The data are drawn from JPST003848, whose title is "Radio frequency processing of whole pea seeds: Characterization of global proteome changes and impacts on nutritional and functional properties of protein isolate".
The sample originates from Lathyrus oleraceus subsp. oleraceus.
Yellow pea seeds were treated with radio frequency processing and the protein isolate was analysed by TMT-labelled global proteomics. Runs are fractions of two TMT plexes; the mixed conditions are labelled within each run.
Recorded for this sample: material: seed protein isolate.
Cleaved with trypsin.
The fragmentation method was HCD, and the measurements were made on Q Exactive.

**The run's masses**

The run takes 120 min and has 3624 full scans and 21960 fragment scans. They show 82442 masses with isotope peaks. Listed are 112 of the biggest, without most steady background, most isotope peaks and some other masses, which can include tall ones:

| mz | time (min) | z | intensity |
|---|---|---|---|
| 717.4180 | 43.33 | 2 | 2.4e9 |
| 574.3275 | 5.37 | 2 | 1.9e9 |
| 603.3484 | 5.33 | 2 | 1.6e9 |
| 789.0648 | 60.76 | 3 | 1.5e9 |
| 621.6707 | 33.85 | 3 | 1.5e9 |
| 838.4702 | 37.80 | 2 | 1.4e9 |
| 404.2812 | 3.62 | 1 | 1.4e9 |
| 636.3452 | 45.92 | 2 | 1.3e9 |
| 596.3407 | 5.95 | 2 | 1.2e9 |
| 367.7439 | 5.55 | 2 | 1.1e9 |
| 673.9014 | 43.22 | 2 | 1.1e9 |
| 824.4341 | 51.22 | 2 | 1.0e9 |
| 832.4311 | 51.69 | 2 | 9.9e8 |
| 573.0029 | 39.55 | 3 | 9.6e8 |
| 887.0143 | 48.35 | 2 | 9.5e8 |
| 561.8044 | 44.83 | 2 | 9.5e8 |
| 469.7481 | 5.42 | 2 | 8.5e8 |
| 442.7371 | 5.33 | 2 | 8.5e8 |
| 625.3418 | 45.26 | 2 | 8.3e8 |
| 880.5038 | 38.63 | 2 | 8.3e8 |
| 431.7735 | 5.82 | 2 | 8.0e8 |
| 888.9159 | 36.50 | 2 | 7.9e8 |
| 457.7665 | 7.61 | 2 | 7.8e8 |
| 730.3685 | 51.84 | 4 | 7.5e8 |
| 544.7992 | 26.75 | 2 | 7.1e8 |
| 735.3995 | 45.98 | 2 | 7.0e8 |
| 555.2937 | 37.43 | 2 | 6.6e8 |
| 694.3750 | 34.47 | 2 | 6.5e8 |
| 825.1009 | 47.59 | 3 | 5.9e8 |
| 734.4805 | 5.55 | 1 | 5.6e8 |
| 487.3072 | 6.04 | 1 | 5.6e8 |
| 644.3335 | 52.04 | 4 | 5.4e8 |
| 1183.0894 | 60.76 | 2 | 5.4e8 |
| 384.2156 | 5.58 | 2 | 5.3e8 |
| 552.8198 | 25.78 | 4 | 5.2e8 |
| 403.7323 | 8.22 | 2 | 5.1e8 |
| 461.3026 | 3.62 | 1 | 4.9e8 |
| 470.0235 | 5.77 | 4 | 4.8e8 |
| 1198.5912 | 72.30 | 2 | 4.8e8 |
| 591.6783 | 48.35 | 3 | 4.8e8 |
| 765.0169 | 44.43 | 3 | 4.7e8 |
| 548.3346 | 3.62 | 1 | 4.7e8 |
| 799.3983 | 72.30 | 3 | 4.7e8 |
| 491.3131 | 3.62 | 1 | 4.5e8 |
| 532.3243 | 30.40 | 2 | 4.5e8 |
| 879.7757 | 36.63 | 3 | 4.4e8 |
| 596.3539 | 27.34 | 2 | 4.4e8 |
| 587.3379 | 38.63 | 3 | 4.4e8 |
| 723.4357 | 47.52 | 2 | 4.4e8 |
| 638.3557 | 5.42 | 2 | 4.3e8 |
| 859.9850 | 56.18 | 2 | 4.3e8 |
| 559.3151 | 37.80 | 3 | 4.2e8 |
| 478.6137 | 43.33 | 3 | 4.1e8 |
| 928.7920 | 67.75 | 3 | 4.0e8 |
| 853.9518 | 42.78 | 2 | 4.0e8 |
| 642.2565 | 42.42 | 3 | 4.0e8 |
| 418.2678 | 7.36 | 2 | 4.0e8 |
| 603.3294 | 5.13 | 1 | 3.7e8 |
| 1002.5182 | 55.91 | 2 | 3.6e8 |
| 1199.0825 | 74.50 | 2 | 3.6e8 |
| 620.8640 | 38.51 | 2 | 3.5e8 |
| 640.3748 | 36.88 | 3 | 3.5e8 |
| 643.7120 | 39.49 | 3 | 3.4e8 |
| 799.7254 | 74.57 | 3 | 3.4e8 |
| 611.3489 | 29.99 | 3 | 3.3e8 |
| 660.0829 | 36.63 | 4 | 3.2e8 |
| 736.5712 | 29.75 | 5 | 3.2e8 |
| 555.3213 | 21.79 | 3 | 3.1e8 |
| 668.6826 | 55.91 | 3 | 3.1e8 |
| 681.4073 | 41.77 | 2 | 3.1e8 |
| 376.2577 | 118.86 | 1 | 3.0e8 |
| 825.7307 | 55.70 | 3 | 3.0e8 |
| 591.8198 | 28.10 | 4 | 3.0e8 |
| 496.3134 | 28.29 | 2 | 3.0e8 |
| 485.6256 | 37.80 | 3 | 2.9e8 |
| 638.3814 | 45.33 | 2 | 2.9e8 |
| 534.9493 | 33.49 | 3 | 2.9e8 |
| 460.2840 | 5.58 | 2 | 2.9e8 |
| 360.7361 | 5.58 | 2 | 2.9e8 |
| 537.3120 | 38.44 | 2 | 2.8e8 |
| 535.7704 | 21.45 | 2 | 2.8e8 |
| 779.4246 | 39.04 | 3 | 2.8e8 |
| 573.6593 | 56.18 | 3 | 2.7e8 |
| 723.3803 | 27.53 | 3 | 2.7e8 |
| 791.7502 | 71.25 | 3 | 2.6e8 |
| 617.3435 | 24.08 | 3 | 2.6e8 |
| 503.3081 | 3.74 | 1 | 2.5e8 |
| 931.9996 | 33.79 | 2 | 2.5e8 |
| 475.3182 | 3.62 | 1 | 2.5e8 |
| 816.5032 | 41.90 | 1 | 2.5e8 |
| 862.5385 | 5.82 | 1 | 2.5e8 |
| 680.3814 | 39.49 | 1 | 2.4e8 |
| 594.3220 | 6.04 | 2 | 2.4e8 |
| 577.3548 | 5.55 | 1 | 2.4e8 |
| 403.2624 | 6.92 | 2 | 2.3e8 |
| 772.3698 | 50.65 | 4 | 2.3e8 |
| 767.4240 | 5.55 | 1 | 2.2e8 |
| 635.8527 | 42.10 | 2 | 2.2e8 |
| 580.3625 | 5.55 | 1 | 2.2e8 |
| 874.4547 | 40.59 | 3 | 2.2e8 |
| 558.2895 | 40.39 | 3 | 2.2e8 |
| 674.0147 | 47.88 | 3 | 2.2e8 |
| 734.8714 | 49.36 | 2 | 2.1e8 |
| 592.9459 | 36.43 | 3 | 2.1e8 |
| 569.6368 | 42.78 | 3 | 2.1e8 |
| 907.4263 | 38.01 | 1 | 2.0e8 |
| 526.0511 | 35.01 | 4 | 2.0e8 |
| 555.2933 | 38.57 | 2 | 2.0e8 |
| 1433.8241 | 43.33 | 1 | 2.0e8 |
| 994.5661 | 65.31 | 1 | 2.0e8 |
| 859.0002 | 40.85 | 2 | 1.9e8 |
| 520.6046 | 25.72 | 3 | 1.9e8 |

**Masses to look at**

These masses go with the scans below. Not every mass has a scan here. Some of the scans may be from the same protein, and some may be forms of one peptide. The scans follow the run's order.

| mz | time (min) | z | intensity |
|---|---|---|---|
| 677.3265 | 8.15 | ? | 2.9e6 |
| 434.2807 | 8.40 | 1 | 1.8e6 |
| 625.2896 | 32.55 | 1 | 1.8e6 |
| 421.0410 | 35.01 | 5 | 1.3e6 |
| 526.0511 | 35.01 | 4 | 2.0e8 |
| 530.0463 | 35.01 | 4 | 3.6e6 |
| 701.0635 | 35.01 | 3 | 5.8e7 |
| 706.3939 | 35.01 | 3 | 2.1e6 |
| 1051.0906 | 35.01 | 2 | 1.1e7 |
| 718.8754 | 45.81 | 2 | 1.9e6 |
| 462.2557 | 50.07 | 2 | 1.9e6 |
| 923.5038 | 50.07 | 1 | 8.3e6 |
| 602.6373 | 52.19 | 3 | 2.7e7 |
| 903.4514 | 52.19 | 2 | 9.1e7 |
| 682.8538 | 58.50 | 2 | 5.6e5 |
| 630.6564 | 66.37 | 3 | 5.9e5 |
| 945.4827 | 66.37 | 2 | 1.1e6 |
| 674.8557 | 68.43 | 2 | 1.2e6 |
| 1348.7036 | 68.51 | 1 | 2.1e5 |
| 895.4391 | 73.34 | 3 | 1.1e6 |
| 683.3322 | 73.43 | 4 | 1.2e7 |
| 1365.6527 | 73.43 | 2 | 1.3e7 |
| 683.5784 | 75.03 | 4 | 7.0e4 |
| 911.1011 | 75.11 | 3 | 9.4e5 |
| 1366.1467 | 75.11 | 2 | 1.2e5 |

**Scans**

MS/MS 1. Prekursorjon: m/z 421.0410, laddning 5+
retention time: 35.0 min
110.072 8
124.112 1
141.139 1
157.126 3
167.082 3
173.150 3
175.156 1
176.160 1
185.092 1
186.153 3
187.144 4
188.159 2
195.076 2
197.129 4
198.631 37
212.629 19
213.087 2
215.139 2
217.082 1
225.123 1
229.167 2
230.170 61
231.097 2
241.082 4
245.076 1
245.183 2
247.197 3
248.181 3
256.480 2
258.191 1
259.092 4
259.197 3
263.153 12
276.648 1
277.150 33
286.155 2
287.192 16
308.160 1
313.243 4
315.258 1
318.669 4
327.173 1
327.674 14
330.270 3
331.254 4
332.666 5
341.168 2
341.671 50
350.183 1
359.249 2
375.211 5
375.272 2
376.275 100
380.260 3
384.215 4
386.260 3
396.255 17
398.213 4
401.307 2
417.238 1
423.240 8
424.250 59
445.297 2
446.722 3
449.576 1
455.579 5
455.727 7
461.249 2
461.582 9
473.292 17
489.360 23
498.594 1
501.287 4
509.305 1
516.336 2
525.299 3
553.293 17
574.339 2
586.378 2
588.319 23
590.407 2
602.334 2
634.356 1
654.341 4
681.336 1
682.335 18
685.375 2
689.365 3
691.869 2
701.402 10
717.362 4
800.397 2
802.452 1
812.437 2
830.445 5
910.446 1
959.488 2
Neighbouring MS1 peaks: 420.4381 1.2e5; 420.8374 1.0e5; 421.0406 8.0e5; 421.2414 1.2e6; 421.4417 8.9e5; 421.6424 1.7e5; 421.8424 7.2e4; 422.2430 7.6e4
Leading candidate: [TMT6plex]-GHEEIDK[TMT6plex]DETLK[TMT6plex], very strong
Peak labels: 376.28 (y1), 489.36 (y2), 245.18 (y2 2+), 590.41 (y3), 287.19 (b1), 424.25 (b2), 212.63 (b2 2+), 553.29 (b3), 277.15 (b3 2+), 682.34 (b4), 341.67 (b4 2+), 398.21 (b5 2+), 910.45 (b6), 455.73 (b6 2+), 634.36 (b7 2+), 423.24 (b7 3+), 691.87 (b8 2+), 461.58 (b8 3+), 359.25 (y1-NH3), 332.67 (b4-H2O 2+), 446.72 (b6-H2O 2+), 259.20 (a1), 396.26 (a2), 525.30 (a3), 654.34 (a4), 187.14 (TL-CO internal), 197.13 (TL-H2O internal), 213.09 (ET-H2O internal), 215.14 (TL internal), 217.08 (DE-CO internal), 231.10 (ET internal), 241.08 (EE-H2O internal), 245.08 (DE internal), 259.09 (EE internal), 445.30 (DK[TMT6plex]-CO internal), 473.29 (DK[TMT6plex] internal), 586.38 (IDK[TMT6plex] internal), 588.32 (DK[TMT6plex]D internal), 602.33 (K[TMT6plex]DE internal), 701.40 (IDK[TMT6plex]D internal), 717.36 (DK[TMT6plex]DE internal), 110.07 (H immonium), 230.17 (intact tag)

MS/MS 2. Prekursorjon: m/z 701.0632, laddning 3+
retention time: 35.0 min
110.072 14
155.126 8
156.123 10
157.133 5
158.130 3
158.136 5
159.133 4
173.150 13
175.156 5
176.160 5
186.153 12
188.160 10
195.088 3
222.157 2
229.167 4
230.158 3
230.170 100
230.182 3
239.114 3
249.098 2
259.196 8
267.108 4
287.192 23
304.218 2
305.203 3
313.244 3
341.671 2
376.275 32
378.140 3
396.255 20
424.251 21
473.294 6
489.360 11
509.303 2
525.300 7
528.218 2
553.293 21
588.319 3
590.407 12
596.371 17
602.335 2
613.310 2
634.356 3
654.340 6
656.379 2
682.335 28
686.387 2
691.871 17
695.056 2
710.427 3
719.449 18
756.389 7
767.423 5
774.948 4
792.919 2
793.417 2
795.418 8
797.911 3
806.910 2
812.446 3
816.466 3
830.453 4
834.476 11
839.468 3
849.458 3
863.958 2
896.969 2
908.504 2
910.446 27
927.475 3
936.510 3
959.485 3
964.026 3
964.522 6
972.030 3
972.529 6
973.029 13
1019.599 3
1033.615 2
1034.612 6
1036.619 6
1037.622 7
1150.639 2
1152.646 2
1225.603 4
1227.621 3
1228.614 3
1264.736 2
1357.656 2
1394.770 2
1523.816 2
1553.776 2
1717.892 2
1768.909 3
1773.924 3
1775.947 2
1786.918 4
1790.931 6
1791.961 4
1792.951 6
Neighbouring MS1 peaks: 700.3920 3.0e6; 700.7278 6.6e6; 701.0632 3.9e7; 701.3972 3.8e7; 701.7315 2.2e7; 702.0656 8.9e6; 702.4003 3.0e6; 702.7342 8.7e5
Same neutral mass as scan 1, at another charge and at about the same time. Recurring here: that scan's b4, b4 2+, b6, b7 2+, b8 2+, y1, y2 and y3.
Leading candidate: [TMT6plex]-GHEEIDK[TMT6plex]DETLK[TMT6plex], very strong
Peak labels: 376.28 (y1), 489.36 (y2), 590.41 (y3), 719.45 (y4), 834.48 (y5), 596.37 (y6 2+), 710.43 (y8 2+), 774.95 (y9 2+), 839.47 (y10 2+), 287.19 (b1), 424.25 (b2), 553.29 (b3), 682.34 (b4), 341.67 (b4 2+), 795.42 (b5), 910.45 (b6), 634.36 (b7 2+), 691.87 (b8 2+), 756.39 (b9 2+), 806.91 (b10 2+), 816.47 (y5-H2O), 797.91 (b10-H2O 2+), 259.20 (a1), 396.26 (a2), 525.30 (a3), 654.34 (a4), 767.42 (a5), 695.06 (parent-H2O 3+), 239.11 (HE-CO internal), 249.10 (HE-H2O internal), 267.11 (HE internal), 473.29 (DK[TMT6plex] internal), 588.32 (DK[TMT6plex]D internal), 602.34 (K[TMT6plex]DE internal), 110.07 (H immonium), 230.17 (intact tag)

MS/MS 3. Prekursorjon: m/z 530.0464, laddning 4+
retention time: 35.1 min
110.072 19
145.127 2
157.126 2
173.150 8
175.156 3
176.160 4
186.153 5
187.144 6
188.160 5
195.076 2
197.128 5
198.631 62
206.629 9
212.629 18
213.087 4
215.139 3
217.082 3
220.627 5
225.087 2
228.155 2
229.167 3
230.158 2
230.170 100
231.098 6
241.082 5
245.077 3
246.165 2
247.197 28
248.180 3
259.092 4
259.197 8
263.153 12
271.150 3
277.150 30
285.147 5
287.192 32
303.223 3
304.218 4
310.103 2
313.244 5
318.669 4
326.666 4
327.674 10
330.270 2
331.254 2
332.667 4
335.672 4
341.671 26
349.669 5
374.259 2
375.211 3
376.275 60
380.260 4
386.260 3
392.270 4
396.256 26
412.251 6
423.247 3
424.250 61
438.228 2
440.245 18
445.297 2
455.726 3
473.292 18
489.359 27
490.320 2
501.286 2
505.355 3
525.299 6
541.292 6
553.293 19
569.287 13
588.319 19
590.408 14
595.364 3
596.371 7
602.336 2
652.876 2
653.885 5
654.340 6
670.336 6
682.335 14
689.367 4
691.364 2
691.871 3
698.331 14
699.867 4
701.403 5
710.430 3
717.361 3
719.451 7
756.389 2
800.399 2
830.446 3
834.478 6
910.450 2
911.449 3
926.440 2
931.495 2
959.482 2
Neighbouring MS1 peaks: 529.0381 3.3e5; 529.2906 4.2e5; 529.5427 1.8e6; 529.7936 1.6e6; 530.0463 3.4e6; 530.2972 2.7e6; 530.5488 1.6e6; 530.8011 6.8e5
Against scan 1, the neutral mass is about 15.99 Da heavier. The peaks in common include that scan's b1, y1, y2 and y3. Moved by the same mass, divided by the ion's charge: scan 1's b2 to 440.25, b2 2+ to 220.63, b3 to 569.29, b3 2+ to 285.15, b4 to 698.33.
Leading candidate: [TMT6plex]-GH[Oxidation]EEIDK[TMT6plex]DETLK[TMT6plex], moderate
Peak labels: 376.28 (y1), 489.36 (y2), 590.41 (y3), 719.45 (y4), 834.48 (y5), 596.37 (y6 2+), 653.89 (y7 2+), 710.43 (y8 2+), 287.19 (b1), 440.25 (b2), 220.63 (b2 2+), 569.29 (b3), 285.15 (b3 2+), 698.33 (b4), 349.67 (b4 2+), 926.44 (b6), 699.87 (b8 2+), 259.20 (a1), 412.25 (a2), 541.29 (a3), 670.34 (a4), 588.32 (DK[TMT6plex]D internal), 602.34 (K[TMT6plex]DE internal), 701.40 (IDK[TMT6plex]D internal), 717.36 (DK[TMT6plex]DE internal), 110.07 (H immonium), 230.17 (intact tag)

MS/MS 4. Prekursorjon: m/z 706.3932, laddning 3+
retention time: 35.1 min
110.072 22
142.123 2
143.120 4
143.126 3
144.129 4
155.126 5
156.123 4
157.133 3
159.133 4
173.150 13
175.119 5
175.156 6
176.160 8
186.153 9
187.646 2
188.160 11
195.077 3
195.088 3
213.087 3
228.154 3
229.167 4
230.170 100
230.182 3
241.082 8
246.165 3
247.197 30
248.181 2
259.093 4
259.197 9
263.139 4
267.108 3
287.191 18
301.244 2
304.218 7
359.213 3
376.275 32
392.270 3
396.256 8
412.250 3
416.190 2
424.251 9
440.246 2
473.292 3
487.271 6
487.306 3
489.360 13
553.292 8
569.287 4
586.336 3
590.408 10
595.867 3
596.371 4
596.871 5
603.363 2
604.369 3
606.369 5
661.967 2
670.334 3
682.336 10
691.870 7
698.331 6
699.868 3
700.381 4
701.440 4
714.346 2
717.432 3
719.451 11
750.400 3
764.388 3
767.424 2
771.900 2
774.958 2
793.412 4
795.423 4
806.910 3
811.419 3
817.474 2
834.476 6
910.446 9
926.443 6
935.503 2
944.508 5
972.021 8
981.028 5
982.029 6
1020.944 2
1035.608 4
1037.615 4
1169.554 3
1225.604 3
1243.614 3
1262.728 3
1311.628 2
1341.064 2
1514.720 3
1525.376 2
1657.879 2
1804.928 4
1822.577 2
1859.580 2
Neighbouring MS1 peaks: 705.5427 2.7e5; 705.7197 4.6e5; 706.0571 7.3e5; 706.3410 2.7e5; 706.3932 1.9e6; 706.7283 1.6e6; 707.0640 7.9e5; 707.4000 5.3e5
Compared with scan 1, this peptide measures about 15.99 Da heavier. Recurring here: that scan's b1, y1, y2 and y3. Moved by the same mass, divided by the ion's charge: scan 1's b2 to 440.25, b3 to 569.29, b4 to 698.33, b6 to 926.44, b8 2+ to 699.87.
Leading candidate: [TMT6plex]-GH[Oxidation]EEIDK[TMT6plex]DETLK[TMT6plex], moderate
Peak labels: 376.28 (y1), 489.36 (y2), 590.41 (y3), 719.45 (y4), 834.48 (y5), 596.37 (y6 2+), 287.19 (b1), 440.25 (b2), 569.29 (b3), 698.33 (b4), 811.42 (b5), 926.44 (b6), 699.87 (b8 2+), 764.39 (b9 2+), 701.44 (y4-H2O), 793.41 (b5-H2O), 259.20 (a1), 412.25 (a2), 670.33 (a4), 110.07 (H immonium), 230.17 (intact tag), 596.87 (y6 2+ isotope)

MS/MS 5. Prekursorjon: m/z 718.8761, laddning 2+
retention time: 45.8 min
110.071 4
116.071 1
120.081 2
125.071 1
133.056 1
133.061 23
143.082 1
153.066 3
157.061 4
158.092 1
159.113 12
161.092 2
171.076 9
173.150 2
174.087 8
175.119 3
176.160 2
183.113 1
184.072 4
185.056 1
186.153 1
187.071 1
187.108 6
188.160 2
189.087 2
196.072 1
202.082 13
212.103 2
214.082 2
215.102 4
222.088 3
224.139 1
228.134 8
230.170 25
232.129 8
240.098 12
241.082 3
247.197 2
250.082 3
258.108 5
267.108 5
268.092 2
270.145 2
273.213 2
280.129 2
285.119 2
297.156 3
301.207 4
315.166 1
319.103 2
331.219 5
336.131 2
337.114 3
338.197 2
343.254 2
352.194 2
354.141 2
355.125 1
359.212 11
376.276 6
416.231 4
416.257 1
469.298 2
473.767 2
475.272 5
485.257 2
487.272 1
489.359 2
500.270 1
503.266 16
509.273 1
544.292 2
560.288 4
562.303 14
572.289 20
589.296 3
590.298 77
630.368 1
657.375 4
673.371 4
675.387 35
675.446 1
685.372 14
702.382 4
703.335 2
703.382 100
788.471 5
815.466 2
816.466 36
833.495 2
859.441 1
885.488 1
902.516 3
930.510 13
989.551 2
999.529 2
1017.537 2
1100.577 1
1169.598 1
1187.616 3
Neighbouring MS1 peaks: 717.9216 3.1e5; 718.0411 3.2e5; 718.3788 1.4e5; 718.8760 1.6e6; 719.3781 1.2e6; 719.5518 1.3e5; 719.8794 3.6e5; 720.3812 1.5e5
Leading candidate: [TMT6plex]-EGSSIINSTSVN, very strong
Peak labels: 133.06 (y1), 232.13 (y2), 359.21 (b1), 416.23 (b2), 503.27 (b3), 590.30 (b4), 703.38 (b5), 816.47 (b6), 930.51 (b7), 1017.54 (b8), 215.10 (y2-NH3), 485.26 (b3-H2O), 572.29 (b4-H2O), 685.37 (b5-H2O), 999.53 (b8-H2O), 1100.58 (b9-H2O), 1187.62 (b10-H2O), 331.22 (a1), 475.27 (a3), 562.30 (a4), 675.39 (a5), 788.47 (a6), 902.52 (a7), 989.55 (a8), 159.11 (SV-CO internal), 161.09 (ST-CO internal), 171.08 (ST-H2O internal), 174.09 (NS-CO internal), 184.07 (NS-H2O internal), 187.11 (SV internal), 189.09 (ST internal), 202.08 (NS internal), 228.13 (IN internal), 297.16 (INS-H2O internal), 315.17 (INS internal), 230.17 (intact tag)

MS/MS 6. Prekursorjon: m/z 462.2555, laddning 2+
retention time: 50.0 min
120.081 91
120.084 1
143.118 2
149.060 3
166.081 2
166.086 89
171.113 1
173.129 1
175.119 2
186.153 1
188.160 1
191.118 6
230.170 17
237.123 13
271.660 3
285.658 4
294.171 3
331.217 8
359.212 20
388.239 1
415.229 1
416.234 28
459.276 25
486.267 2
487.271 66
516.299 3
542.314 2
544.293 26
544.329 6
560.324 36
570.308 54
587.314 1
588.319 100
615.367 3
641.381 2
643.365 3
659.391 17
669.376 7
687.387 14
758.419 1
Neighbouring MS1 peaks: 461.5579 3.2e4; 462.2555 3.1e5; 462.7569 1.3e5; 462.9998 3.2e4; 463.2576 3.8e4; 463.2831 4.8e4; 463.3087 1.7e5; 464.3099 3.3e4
Leading candidate: [TMT6plex]-EGATVAF, very strong
Peak labels: 166.09 (y1), 237.12 (y2), 359.21 (b1), 416.23 (b2), 487.27 (b3), 588.32 (b4), 687.39 (b5), 758.42 (b6), 570.31 (b4-H2O), 669.38 (b5-H2O), 331.22 (a1), 388.24 (a2), 459.28 (a3), 560.32 (a4), 659.39 (a5), 143.12 (VA-CO internal), 171.11 (VA internal), 120.08 (F immonium), 230.17 (intact tag)

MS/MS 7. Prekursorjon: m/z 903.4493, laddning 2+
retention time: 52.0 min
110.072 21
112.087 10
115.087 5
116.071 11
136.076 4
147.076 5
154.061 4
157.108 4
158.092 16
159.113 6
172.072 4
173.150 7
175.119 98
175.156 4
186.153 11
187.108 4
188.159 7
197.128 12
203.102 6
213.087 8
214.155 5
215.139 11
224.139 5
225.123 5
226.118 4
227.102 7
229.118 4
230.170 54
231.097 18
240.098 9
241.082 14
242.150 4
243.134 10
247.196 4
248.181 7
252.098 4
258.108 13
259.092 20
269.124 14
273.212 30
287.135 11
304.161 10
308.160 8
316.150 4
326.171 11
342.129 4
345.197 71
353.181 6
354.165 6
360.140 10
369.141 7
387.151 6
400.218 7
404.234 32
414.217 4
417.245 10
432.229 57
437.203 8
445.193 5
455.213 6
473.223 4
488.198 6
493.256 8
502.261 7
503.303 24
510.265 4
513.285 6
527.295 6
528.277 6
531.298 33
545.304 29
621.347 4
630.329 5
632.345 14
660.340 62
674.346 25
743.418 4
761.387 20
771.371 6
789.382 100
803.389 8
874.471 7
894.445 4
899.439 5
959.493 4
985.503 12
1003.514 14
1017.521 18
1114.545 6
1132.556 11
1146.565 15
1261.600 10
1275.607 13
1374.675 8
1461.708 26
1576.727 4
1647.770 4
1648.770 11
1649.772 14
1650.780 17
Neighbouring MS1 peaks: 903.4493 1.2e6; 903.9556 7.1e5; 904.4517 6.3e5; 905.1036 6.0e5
Leading candidate: [TMT6plex]-DSVEEITEEQLER, very strong
Peak labels: 175.12 (y1), 304.16 (y2), 417.25 (y3), 545.30 (y4), 674.35 (y5), 803.39 (y6), 1017.52 (y8), 1146.57 (y9), 1275.61 (y10), 1374.68 (y11), 1461.71 (y12), 345.20 (b1), 432.23 (b2), 531.30 (b3), 660.34 (b4), 789.38 (b5), 1003.51 (b7), 1132.56 (b8), 1261.60 (b9), 157.11 (y1-H2O), 158.09 (y1-NH3), 287.14 (y2-NH3), 400.22 (y3-NH3), 527.30 (y4-H2O), 528.28 (y4-NH3), 414.22 (b2-H2O), 513.29 (b3-H2O), 771.37 (b5-H2O), 985.50 (b7-H2O), 1114.55 (b8-H2O), 404.23 (a2), 503.30 (a3), 632.35 (a4), 761.39 (a5), 894.45 (parent-H2O 2+), 159.11 (SV-CO internal), 187.11 (SV internal), 197.13 (IT-H2O internal), 203.10 (TE-CO internal), 213.09 (TE-H2O internal), 214.16 (QL-CO internal), 215.14 (IT internal), 225.12 (EI-H2O internal), 229.12 (VE internal), 231.10 (TE internal), 240.10 (EQ-H2O internal), 241.08 (EE-H2O internal), 242.15 (QL internal), 243.13 (EI internal), 258.11 (EQ internal), 259.09 (EE internal), 316.15 (SVE internal), 342.13 (TEE-H2O internal), 360.14 (TEE internal), 369.14 (EEQ-H2O internal), 387.15 (EEQ internal), 445.19 (SVEE internal), 473.22 (EEIT internal), 488.20 (TEEQ internal), 112.09 (R-NH3 immonium), 230.17 (intact tag)

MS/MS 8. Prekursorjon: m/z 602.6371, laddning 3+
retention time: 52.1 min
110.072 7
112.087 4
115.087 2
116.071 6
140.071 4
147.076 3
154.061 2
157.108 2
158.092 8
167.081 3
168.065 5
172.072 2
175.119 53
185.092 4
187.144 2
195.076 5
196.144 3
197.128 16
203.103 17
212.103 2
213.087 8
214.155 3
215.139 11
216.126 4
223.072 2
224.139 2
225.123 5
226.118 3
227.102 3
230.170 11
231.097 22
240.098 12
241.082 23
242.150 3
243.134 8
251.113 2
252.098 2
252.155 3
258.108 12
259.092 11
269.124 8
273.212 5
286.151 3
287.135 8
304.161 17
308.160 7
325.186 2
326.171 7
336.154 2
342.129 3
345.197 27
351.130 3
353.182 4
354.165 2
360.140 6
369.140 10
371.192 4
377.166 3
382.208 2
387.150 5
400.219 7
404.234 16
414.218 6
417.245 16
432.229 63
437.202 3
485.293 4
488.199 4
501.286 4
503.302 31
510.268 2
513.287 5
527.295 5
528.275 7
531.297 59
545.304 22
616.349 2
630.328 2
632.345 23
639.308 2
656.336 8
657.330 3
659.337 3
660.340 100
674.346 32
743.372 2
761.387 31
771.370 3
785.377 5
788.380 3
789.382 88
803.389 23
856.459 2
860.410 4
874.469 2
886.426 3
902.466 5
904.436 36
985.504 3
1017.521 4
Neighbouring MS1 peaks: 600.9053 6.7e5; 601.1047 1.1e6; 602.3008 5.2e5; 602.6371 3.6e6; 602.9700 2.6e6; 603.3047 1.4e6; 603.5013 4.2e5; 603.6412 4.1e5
Same neutral mass as scan 7, in a different charge state and at about the same time. The peaks in common include that scan's b5, y1, y2, y3, y4, y5, y6 and y8.
Leading candidate: [TMT6plex]-DSVEEITEEQLER, very strong
Peak labels: 175.12 (y1), 304.16 (y2), 417.25 (y3), 545.30 (y4), 674.35 (y5), 803.39 (y6), 904.44 (y7), 1017.52 (y8), 345.20 (b1), 432.23 (b2), 531.30 (b3), 660.34 (b4), 789.38 (b5), 902.47 (b6), 157.11 (y1-H2O), 158.09 (y1-NH3), 286.15 (y2-H2O), 287.14 (y2-NH3), 400.22 (y3-NH3), 527.30 (y4-H2O), 528.28 (y4-NH3), 656.34 (y5-H2O), 785.38 (y6-H2O), 886.43 (y7-H2O), 414.22 (b2-H2O), 513.29 (b3-H2O), 771.37 (b5-H2O), 985.50 (b7-H2O), 404.23 (a2), 503.30 (a3), 632.35 (a4), 761.39 (a5), 874.47 (a6), 187.14 (IT-CO internal), 197.13 (IT-H2O internal), 203.10 (TE-CO internal), 213.09 (TE-H2O internal), 214.16 (QL-CO internal), 215.14 (IT internal), 225.12 (EI-H2O internal), 231.10 (TE internal), 240.10 (EQ-H2O internal), 241.08 (EE-H2O internal), 242.15 (QL internal), 243.13 (EI internal), 258.11 (EQ internal), 259.09 (EE internal), 342.13 (TEE-H2O internal), 353.18 (EQL-H2O internal), 360.14 (TEE internal), 369.14 (EEQ-H2O internal), 371.19 (EQL internal), 387.15 (EEQ internal), 488.20 (TEEQ internal), 112.09 (R-NH3 immonium), 230.17 (intact tag)

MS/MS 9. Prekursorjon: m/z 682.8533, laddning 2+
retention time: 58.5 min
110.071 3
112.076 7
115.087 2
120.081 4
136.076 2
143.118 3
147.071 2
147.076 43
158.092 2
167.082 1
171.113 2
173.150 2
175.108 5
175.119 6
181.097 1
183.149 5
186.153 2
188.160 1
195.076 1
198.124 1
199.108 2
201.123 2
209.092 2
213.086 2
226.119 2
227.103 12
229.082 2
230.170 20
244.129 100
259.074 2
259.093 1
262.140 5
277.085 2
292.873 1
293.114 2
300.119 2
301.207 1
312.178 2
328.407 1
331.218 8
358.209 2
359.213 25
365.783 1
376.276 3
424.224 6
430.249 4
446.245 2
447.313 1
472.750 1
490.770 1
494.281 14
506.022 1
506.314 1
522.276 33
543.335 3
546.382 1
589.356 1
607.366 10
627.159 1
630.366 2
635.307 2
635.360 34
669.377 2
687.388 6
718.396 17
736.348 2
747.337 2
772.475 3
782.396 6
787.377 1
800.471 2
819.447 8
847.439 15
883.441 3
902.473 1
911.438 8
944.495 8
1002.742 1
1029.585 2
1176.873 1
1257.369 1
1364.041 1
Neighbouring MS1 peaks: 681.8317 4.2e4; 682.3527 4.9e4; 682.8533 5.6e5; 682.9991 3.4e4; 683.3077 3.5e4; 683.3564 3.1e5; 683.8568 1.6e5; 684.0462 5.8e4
Leading candidate: [TMT6plex]-EYLM[Oxidation]EPLPQ, very strong
Peak labels: 147.08 (y1), 244.13 (y2), 359.21 (b1), 522.28 (b2), 635.36 (b3), 782.40 (b4), 911.44 (b5), 226.12 (y2-H2O), 227.10 (y2-NH3), 718.40 (b4-CH4SO), 847.44 (b5-CH4SO), 944.50 (b6-CH4SO), 331.22 (a1), 494.28 (a2), 607.37 (a3), 883.44 (a5), 259.07 (M[Oxidation]E-H2O internal), 277.09 (M[Oxidation]E internal), 136.08 (Y immonium), 230.17 (intact tag)

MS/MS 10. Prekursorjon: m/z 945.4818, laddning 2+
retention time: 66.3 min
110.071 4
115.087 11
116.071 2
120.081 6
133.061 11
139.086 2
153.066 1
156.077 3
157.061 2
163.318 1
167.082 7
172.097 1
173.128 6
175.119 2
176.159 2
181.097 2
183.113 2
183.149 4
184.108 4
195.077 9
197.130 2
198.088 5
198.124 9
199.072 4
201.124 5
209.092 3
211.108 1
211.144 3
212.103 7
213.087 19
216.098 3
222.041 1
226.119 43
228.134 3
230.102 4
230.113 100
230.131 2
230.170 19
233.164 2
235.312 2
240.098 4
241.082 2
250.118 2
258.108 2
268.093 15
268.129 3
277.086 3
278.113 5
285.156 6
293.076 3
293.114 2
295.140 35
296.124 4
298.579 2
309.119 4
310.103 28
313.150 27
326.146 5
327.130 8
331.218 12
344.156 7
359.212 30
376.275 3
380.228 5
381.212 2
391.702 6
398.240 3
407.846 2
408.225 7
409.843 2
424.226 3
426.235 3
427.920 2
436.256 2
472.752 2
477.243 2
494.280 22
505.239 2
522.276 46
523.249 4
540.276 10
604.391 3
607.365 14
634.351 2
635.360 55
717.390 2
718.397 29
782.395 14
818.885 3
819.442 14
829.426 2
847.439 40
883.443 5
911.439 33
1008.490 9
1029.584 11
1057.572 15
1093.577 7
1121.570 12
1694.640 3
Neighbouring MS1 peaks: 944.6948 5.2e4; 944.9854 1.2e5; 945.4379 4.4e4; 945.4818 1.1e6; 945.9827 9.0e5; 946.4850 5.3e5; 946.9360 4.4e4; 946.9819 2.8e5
Compared with scan 9, the neutral mass is about 525.26 Da heavier. The peaks in common include that scan's b1, b2, b3, b4 and b5.
Leading candidate: [TMT6plex]-EYLM[Oxidation]EPLPQSINPN, very strong
Peak labels: 133.06 (y1), 230.11 (y2), 344.16 (y3), 359.21 (b1), 522.28 (b2), 635.36 (b3), 782.40 (b4), 911.44 (b5), 1008.49 (b6), 1121.57 (b7), 212.10 (y2-H2O), 213.09 (y2-NH3), 326.15 (y3-H2O), 327.13 (y3-NH3), 718.40 (b4-CH4SO), 847.44 (b5-CH4SO), 1057.57 (b7-CH4SO), 331.22 (a1), 494.28 (a2), 607.37 (a3), 883.44 (a5), 1093.58 (a7), 173.13 (SI-CO internal), 183.11 (SI-H2O internal), 183.15 (PL-CO internal), 198.09 (QS-H2O internal), 198.12 (PQ-CO internal), 201.12 (SI internal), 211.14 (PL internal), 216.10 (QS internal), 226.12 (PQ internal), 228.13 (IN internal), 277.09 (M[Oxidation]E internal), 295.14 (PQS-H2O internal), 313.15 (PQS internal), 426.24 (LPQS internal), 436.26 (PLPQ internal), 540.28 (PQSIN internal), 230.17 (intact tag)

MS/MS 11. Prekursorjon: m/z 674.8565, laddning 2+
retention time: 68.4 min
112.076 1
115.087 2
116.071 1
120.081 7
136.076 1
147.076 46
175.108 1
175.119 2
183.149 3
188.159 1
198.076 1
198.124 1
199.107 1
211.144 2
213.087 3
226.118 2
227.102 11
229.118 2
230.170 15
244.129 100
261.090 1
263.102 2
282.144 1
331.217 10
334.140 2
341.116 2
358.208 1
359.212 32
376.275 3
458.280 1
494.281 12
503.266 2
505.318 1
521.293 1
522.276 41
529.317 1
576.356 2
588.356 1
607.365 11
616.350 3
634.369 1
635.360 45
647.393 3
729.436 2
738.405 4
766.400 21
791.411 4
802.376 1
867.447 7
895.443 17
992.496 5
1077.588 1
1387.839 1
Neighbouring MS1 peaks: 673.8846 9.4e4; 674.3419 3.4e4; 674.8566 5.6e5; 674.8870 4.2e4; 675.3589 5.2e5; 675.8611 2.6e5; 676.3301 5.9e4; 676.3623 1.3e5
Compared with scan 9, this peptide measures about 15.99 Da lighter. The peaks in common include that scan's b1, b2, b3, y1 and y2. Shifted by that mass: scan 9's b4 to 766.40, b5 to 895.44.
Leading candidate: [TMT6plex]-EYLMEPLPQ, very strong
Peak labels: 147.08 (y1), 244.13 (y2), 359.21 (b1), 522.28 (b2), 635.36 (b3), 766.40 (b4), 895.44 (b5), 992.50 (b6), 226.12 (y2-H2O), 227.10 (y2-NH3), 331.22 (a1), 494.28 (a2), 607.37 (a3), 738.41 (a4), 867.45 (a5), 183.15 (PL-CO internal), 211.14 (PL internal), 261.09 (ME internal), 136.08 (Y immonium), 230.17 (intact tag)

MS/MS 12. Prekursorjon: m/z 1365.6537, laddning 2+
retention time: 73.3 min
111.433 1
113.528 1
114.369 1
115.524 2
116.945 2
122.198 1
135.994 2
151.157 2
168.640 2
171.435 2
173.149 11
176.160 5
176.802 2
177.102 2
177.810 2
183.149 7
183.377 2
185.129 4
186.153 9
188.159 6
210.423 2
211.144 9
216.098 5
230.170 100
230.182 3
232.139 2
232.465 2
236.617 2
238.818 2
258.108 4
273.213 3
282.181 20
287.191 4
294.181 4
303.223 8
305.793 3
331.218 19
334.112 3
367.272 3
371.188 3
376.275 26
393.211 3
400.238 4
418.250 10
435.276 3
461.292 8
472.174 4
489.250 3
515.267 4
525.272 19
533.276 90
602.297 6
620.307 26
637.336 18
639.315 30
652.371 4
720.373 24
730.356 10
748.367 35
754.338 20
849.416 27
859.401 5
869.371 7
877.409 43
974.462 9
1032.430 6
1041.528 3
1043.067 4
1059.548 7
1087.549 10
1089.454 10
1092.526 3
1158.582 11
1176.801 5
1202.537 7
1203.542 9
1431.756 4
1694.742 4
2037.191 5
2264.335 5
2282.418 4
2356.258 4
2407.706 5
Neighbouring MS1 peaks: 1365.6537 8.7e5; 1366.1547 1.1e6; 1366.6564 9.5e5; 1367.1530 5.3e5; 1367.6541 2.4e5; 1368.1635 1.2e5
Leading candidate: [+229.1629]-TSDSQEPLAIAADIGYDDNC[+45.9877]K[+229.1629], strong
Peak labels: 376.28 (y1), 525.27 (y2), 639.32 (y3), 754.34 (y4), 869.37 (y5), 1032.43 (y6), 1089.45 (y7), 1202.54 (y8), 331.22 (b1), 418.25 (b2), 533.28 (b3), 620.31 (b4), 748.37 (b5), 877.41 (b6), 974.46 (b7), 1087.55 (b8), 1158.58 (b9), 400.24 (b2-H2O), 515.27 (b3-H2O), 602.30 (b4-H2O), 730.36 (b5-H2O), 859.40 (b6-H2O), 303.22 (a1), 720.37 (a5), 849.42 (a6), 1059.55 (a8), 183.15 (PL-CO internal), 185.13 (LA internal), 211.14 (PL internal), 216.10 (SQ internal), 258.11 (QE internal), 282.18 (PLA internal), 230.17 (intact tag), 1203.54 (y8 isotope)

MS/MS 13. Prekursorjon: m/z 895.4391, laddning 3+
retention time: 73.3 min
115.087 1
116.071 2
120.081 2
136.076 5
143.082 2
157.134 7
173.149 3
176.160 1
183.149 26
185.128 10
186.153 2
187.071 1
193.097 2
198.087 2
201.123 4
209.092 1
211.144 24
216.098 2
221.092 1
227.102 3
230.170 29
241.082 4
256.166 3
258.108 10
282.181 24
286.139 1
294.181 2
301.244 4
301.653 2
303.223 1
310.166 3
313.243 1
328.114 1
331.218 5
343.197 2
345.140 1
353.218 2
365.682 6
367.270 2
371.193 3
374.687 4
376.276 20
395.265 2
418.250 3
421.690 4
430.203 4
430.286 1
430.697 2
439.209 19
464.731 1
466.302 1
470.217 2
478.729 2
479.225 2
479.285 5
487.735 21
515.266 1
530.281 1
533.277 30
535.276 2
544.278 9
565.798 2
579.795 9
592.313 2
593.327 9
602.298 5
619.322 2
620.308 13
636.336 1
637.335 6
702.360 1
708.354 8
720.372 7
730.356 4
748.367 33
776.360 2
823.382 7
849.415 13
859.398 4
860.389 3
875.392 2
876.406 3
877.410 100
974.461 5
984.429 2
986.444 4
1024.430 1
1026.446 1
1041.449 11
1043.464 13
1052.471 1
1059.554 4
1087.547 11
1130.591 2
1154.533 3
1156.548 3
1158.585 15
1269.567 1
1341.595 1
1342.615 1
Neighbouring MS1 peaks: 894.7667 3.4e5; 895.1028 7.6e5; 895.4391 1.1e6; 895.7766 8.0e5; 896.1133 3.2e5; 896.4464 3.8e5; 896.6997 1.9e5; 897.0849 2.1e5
Against scan 12, this peptide measures about 46.00 Da lighter. The peaks in common include that scan's b3, b4, b5, b6, b7, b8, b9 and y1. Shifted by that mass: that scan's y2 to 479.29, y3 to 593.33, y4 to 708.35, y5 to 823.38, y6 to 986.44.
Leading candidate: [+229.1629]-TSDSQEPLAIAADIGYDDNCK[+229.1629], strong
Peak labels: 376.28 (y1), 479.29 (y2), 593.33 (y3), 708.35 (y4), 823.38 (y5), 986.44 (y6), 1043.46 (y7), 1156.55 (y8), 1342.62 (y10), 331.22 (b1), 418.25 (b2), 533.28 (b3), 620.31 (b4), 748.37 (b5), 877.41 (b6), 974.46 (b7), 1087.55 (b8), 1158.59 (b9), 1026.45 (y7-NH3), 515.27 (b3-H2O), 602.30 (b4-H2O), 730.36 (b5-H2O), 859.40 (b6-H2O), 860.39 (b6-NH3), 303.22 (a1), 592.31 (a4), 720.37 (a5), 849.42 (a6), 1059.55 (a8), 1130.59 (a9), 115.09 (AA-CO internal), 143.08 (AA internal), 157.13 (LA-CO internal), 183.15 (PL-CO internal), 185.13 (LA internal), 187.07 (AD internal), 193.10 (GY-CO internal), 198.09 (SQ-H2O internal), 209.09 (EP-H2O internal), 211.14 (PL internal), 216.10 (SQ internal), 221.09 (GY internal), 227.10 (EP internal), 256.17 (AIA internal), 258.11 (QE internal), 282.18 (PLA internal), 286.14 (DIG internal), 345.14 (SQE internal), 371.19 (IAAD internal), 395.27 (PLAI internal), 466.30 (PLAIA internal), 136.08 (Y immonium), 230.17 (intact tag)

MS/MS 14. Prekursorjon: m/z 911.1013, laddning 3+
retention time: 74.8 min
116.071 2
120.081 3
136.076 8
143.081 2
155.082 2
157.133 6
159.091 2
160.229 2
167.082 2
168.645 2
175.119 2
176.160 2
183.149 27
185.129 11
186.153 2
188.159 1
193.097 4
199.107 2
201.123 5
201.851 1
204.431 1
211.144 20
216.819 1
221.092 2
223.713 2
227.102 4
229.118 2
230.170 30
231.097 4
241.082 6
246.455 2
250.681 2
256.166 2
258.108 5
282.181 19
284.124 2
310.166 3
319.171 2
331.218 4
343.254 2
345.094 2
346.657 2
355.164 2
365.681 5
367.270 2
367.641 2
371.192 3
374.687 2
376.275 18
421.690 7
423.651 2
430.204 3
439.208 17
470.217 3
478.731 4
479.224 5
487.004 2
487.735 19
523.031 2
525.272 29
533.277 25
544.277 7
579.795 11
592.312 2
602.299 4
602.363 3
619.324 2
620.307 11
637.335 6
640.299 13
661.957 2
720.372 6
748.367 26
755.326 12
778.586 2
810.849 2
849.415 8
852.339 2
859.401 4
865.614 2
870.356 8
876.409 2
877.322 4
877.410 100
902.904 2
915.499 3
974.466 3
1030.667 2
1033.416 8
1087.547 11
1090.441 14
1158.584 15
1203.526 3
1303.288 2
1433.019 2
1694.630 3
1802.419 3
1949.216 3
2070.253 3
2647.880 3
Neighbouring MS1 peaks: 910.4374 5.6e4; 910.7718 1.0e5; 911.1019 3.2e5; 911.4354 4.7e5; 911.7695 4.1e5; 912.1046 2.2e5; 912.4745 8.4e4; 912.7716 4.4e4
Compared with scan 12, this peptide measures about 0.99 Da heavier. Recurring here: that scan's b4, b5, b6, b7, b8, b9, y1 and y2. Shifted by that mass: scan 12's y3 to 640.30, y4 to 755.33, y5 to 870.36, y6 to 1033.42, y7 to 1090.44.
Leading candidate: [+229.1629]-TSDSQEPLAIAADIGYDDN[+0.9840]C[+45.9877]K[+229.1629], strong
Peak labels: 376.28 (y1), 525.27 (y2), 640.30 (y3), 755.33 (y4), 870.36 (y5), 1033.42 (y6), 1090.44 (y7), 1203.53 (y8), 331.22 (b1), 533.28 (b3), 620.31 (b4), 748.37 (b5), 877.41 (b6), 974.47 (b7), 1087.55 (b8), 1158.58 (b9), 852.34 (y5-H2O), 602.30 (b4-H2O), 859.40 (b6-H2O), 592.31 (a4), 720.37 (a5), 849.42 (a6), 143.08 (AA internal), 157.13 (LA-CO internal), 183.15 (PL-CO internal), 185.13 (LA internal), 193.10 (GY-CO internal), 199.11 (EP-CO internal), 201.12 (DI-CO internal), 211.14 (PL internal), 221.09 (GY internal), 227.10 (EP internal), 229.12 (DI internal), 256.17 (AIA internal), 258.11 (QE internal), 282.18 (PLA internal), 355.16 (QEP internal), 371.19 (IAAD internal), 136.08 (Y immonium), 230.17 (intact tag)

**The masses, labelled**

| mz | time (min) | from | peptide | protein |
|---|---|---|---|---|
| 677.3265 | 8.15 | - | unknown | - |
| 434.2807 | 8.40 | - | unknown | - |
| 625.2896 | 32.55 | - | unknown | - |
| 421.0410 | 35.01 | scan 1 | [TMT6plex]-GHEEIDK[TMT6plex]DETLK[TMT6plex] | NADPH-dependent aldehyde reductase 1 (A0A9D4X4R2) |
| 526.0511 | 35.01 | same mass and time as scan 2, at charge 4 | [TMT6plex]-GHEEIDK[TMT6plex]DETLK[TMT6plex] | NADPH-dependent aldehyde reductase 1 (A0A9D4X4R2) |
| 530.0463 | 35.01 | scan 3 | [TMT6plex]-GH[Oxidation]EEIDK[TMT6plex]DETLK[TMT6plex] (uncertain) | NADPH-dependent aldehyde reductase 1 (A0A9D4X4R2), if the peptide is right |
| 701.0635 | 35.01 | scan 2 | [TMT6plex]-GHEEIDK[TMT6plex]DETLK[TMT6plex] | NADPH-dependent aldehyde reductase 1 (A0A9D4X4R2) |
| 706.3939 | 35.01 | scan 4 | [TMT6plex]-GH[Oxidation]EEIDK[TMT6plex]DETLK[TMT6plex] (uncertain) | NADPH-dependent aldehyde reductase 1 (A0A9D4X4R2), if the peptide is right |
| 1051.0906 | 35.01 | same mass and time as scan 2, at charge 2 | [TMT6plex]-GHEEIDK[TMT6plex]DETLK[TMT6plex] | NADPH-dependent aldehyde reductase 1 (A0A9D4X4R2) |
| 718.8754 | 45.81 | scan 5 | [TMT6plex]-EGSSIINSTSVN | NADPH-dependent aldehyde reductase 1 (A0A9D4X4R2) |
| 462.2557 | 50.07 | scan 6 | [TMT6plex]-EGATVAF | NADPH-dependent aldehyde reductase 1 (A0A9D4X4R2) |
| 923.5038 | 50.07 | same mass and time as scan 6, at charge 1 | [TMT6plex]-EGATVAF | NADPH-dependent aldehyde reductase 1 (A0A9D4X4R2) |
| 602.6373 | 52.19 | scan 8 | [TMT6plex]-DSVEEITEEQLER | NADPH-dependent aldehyde reductase 1 (A0A9D4X4R2) |
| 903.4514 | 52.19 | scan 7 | [TMT6plex]-DSVEEITEEQLER | NADPH-dependent aldehyde reductase 1 (A0A9D4X4R2) |
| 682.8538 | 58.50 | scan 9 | [TMT6plex]-EYLM[Oxidation]EPLPQ | NADPH-dependent aldehyde reductase 1 (A0A9D4X4R2) |
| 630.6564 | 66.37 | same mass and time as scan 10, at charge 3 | [TMT6plex]-EYLM[Oxidation]EPLPQSINPN | NADPH-dependent aldehyde reductase 1 (A0A9D4X4R2) |
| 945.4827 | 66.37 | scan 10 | [TMT6plex]-EYLM[Oxidation]EPLPQSINPN | NADPH-dependent aldehyde reductase 1 (A0A9D4X4R2) |
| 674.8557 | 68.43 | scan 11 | [TMT6plex]-EYLMEPLPQ | NADPH-dependent aldehyde reductase 1 (A0A9D4X4R2) |
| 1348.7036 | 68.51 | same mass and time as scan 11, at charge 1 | [TMT6plex]-EYLMEPLPQ | NADPH-dependent aldehyde reductase 1 (A0A9D4X4R2) |
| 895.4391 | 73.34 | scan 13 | [+229.1629]-TSDSQEPLAIAADIGYDDNCK[+229.1629] | NADPH-dependent aldehyde reductase 1 (A0A9D4X4R2) |
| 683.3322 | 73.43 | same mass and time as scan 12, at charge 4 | [+229.1629]-TSDSQEPLAIAADIGYDDNC[+45.9877]K[+229.1629] | NADPH-dependent aldehyde reductase 1 (A0A9D4X4R2) |
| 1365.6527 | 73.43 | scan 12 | [+229.1629]-TSDSQEPLAIAADIGYDDNC[+45.9877]K[+229.1629] | NADPH-dependent aldehyde reductase 1 (A0A9D4X4R2) |
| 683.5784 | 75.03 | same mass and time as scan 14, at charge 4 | [+229.1629]-TSDSQEPLAIAADIGYDDN[+0.9840]C[+45.9877]K[+229.1629] | NADPH-dependent aldehyde reductase 1 (A0A9D4X4R2) |
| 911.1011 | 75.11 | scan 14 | [+229.1629]-TSDSQEPLAIAADIGYDDN[+0.9840]C[+45.9877]K[+229.1629] | NADPH-dependent aldehyde reductase 1 (A0A9D4X4R2) |
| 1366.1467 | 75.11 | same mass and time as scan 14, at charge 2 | [+229.1629]-TSDSQEPLAIAADIGYDDN[+0.9840]C[+45.9877]K[+229.1629] | NADPH-dependent aldehyde reductase 1 (A0A9D4X4R2) |

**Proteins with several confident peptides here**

- Scans 1, 2, 5, 6, 7, 8, 9, 10, 11, 12, 13 and 14: 7 peptides of NADPH-dependent aldehyde reductase 1 (KIW84_040221, A0A9D4X4R2). These scans cover residues 20-33, 65-71, 76-87, 94-114, 141-153 and 175-186 of its 293 residues. Scans 3 and 4 may belong here too.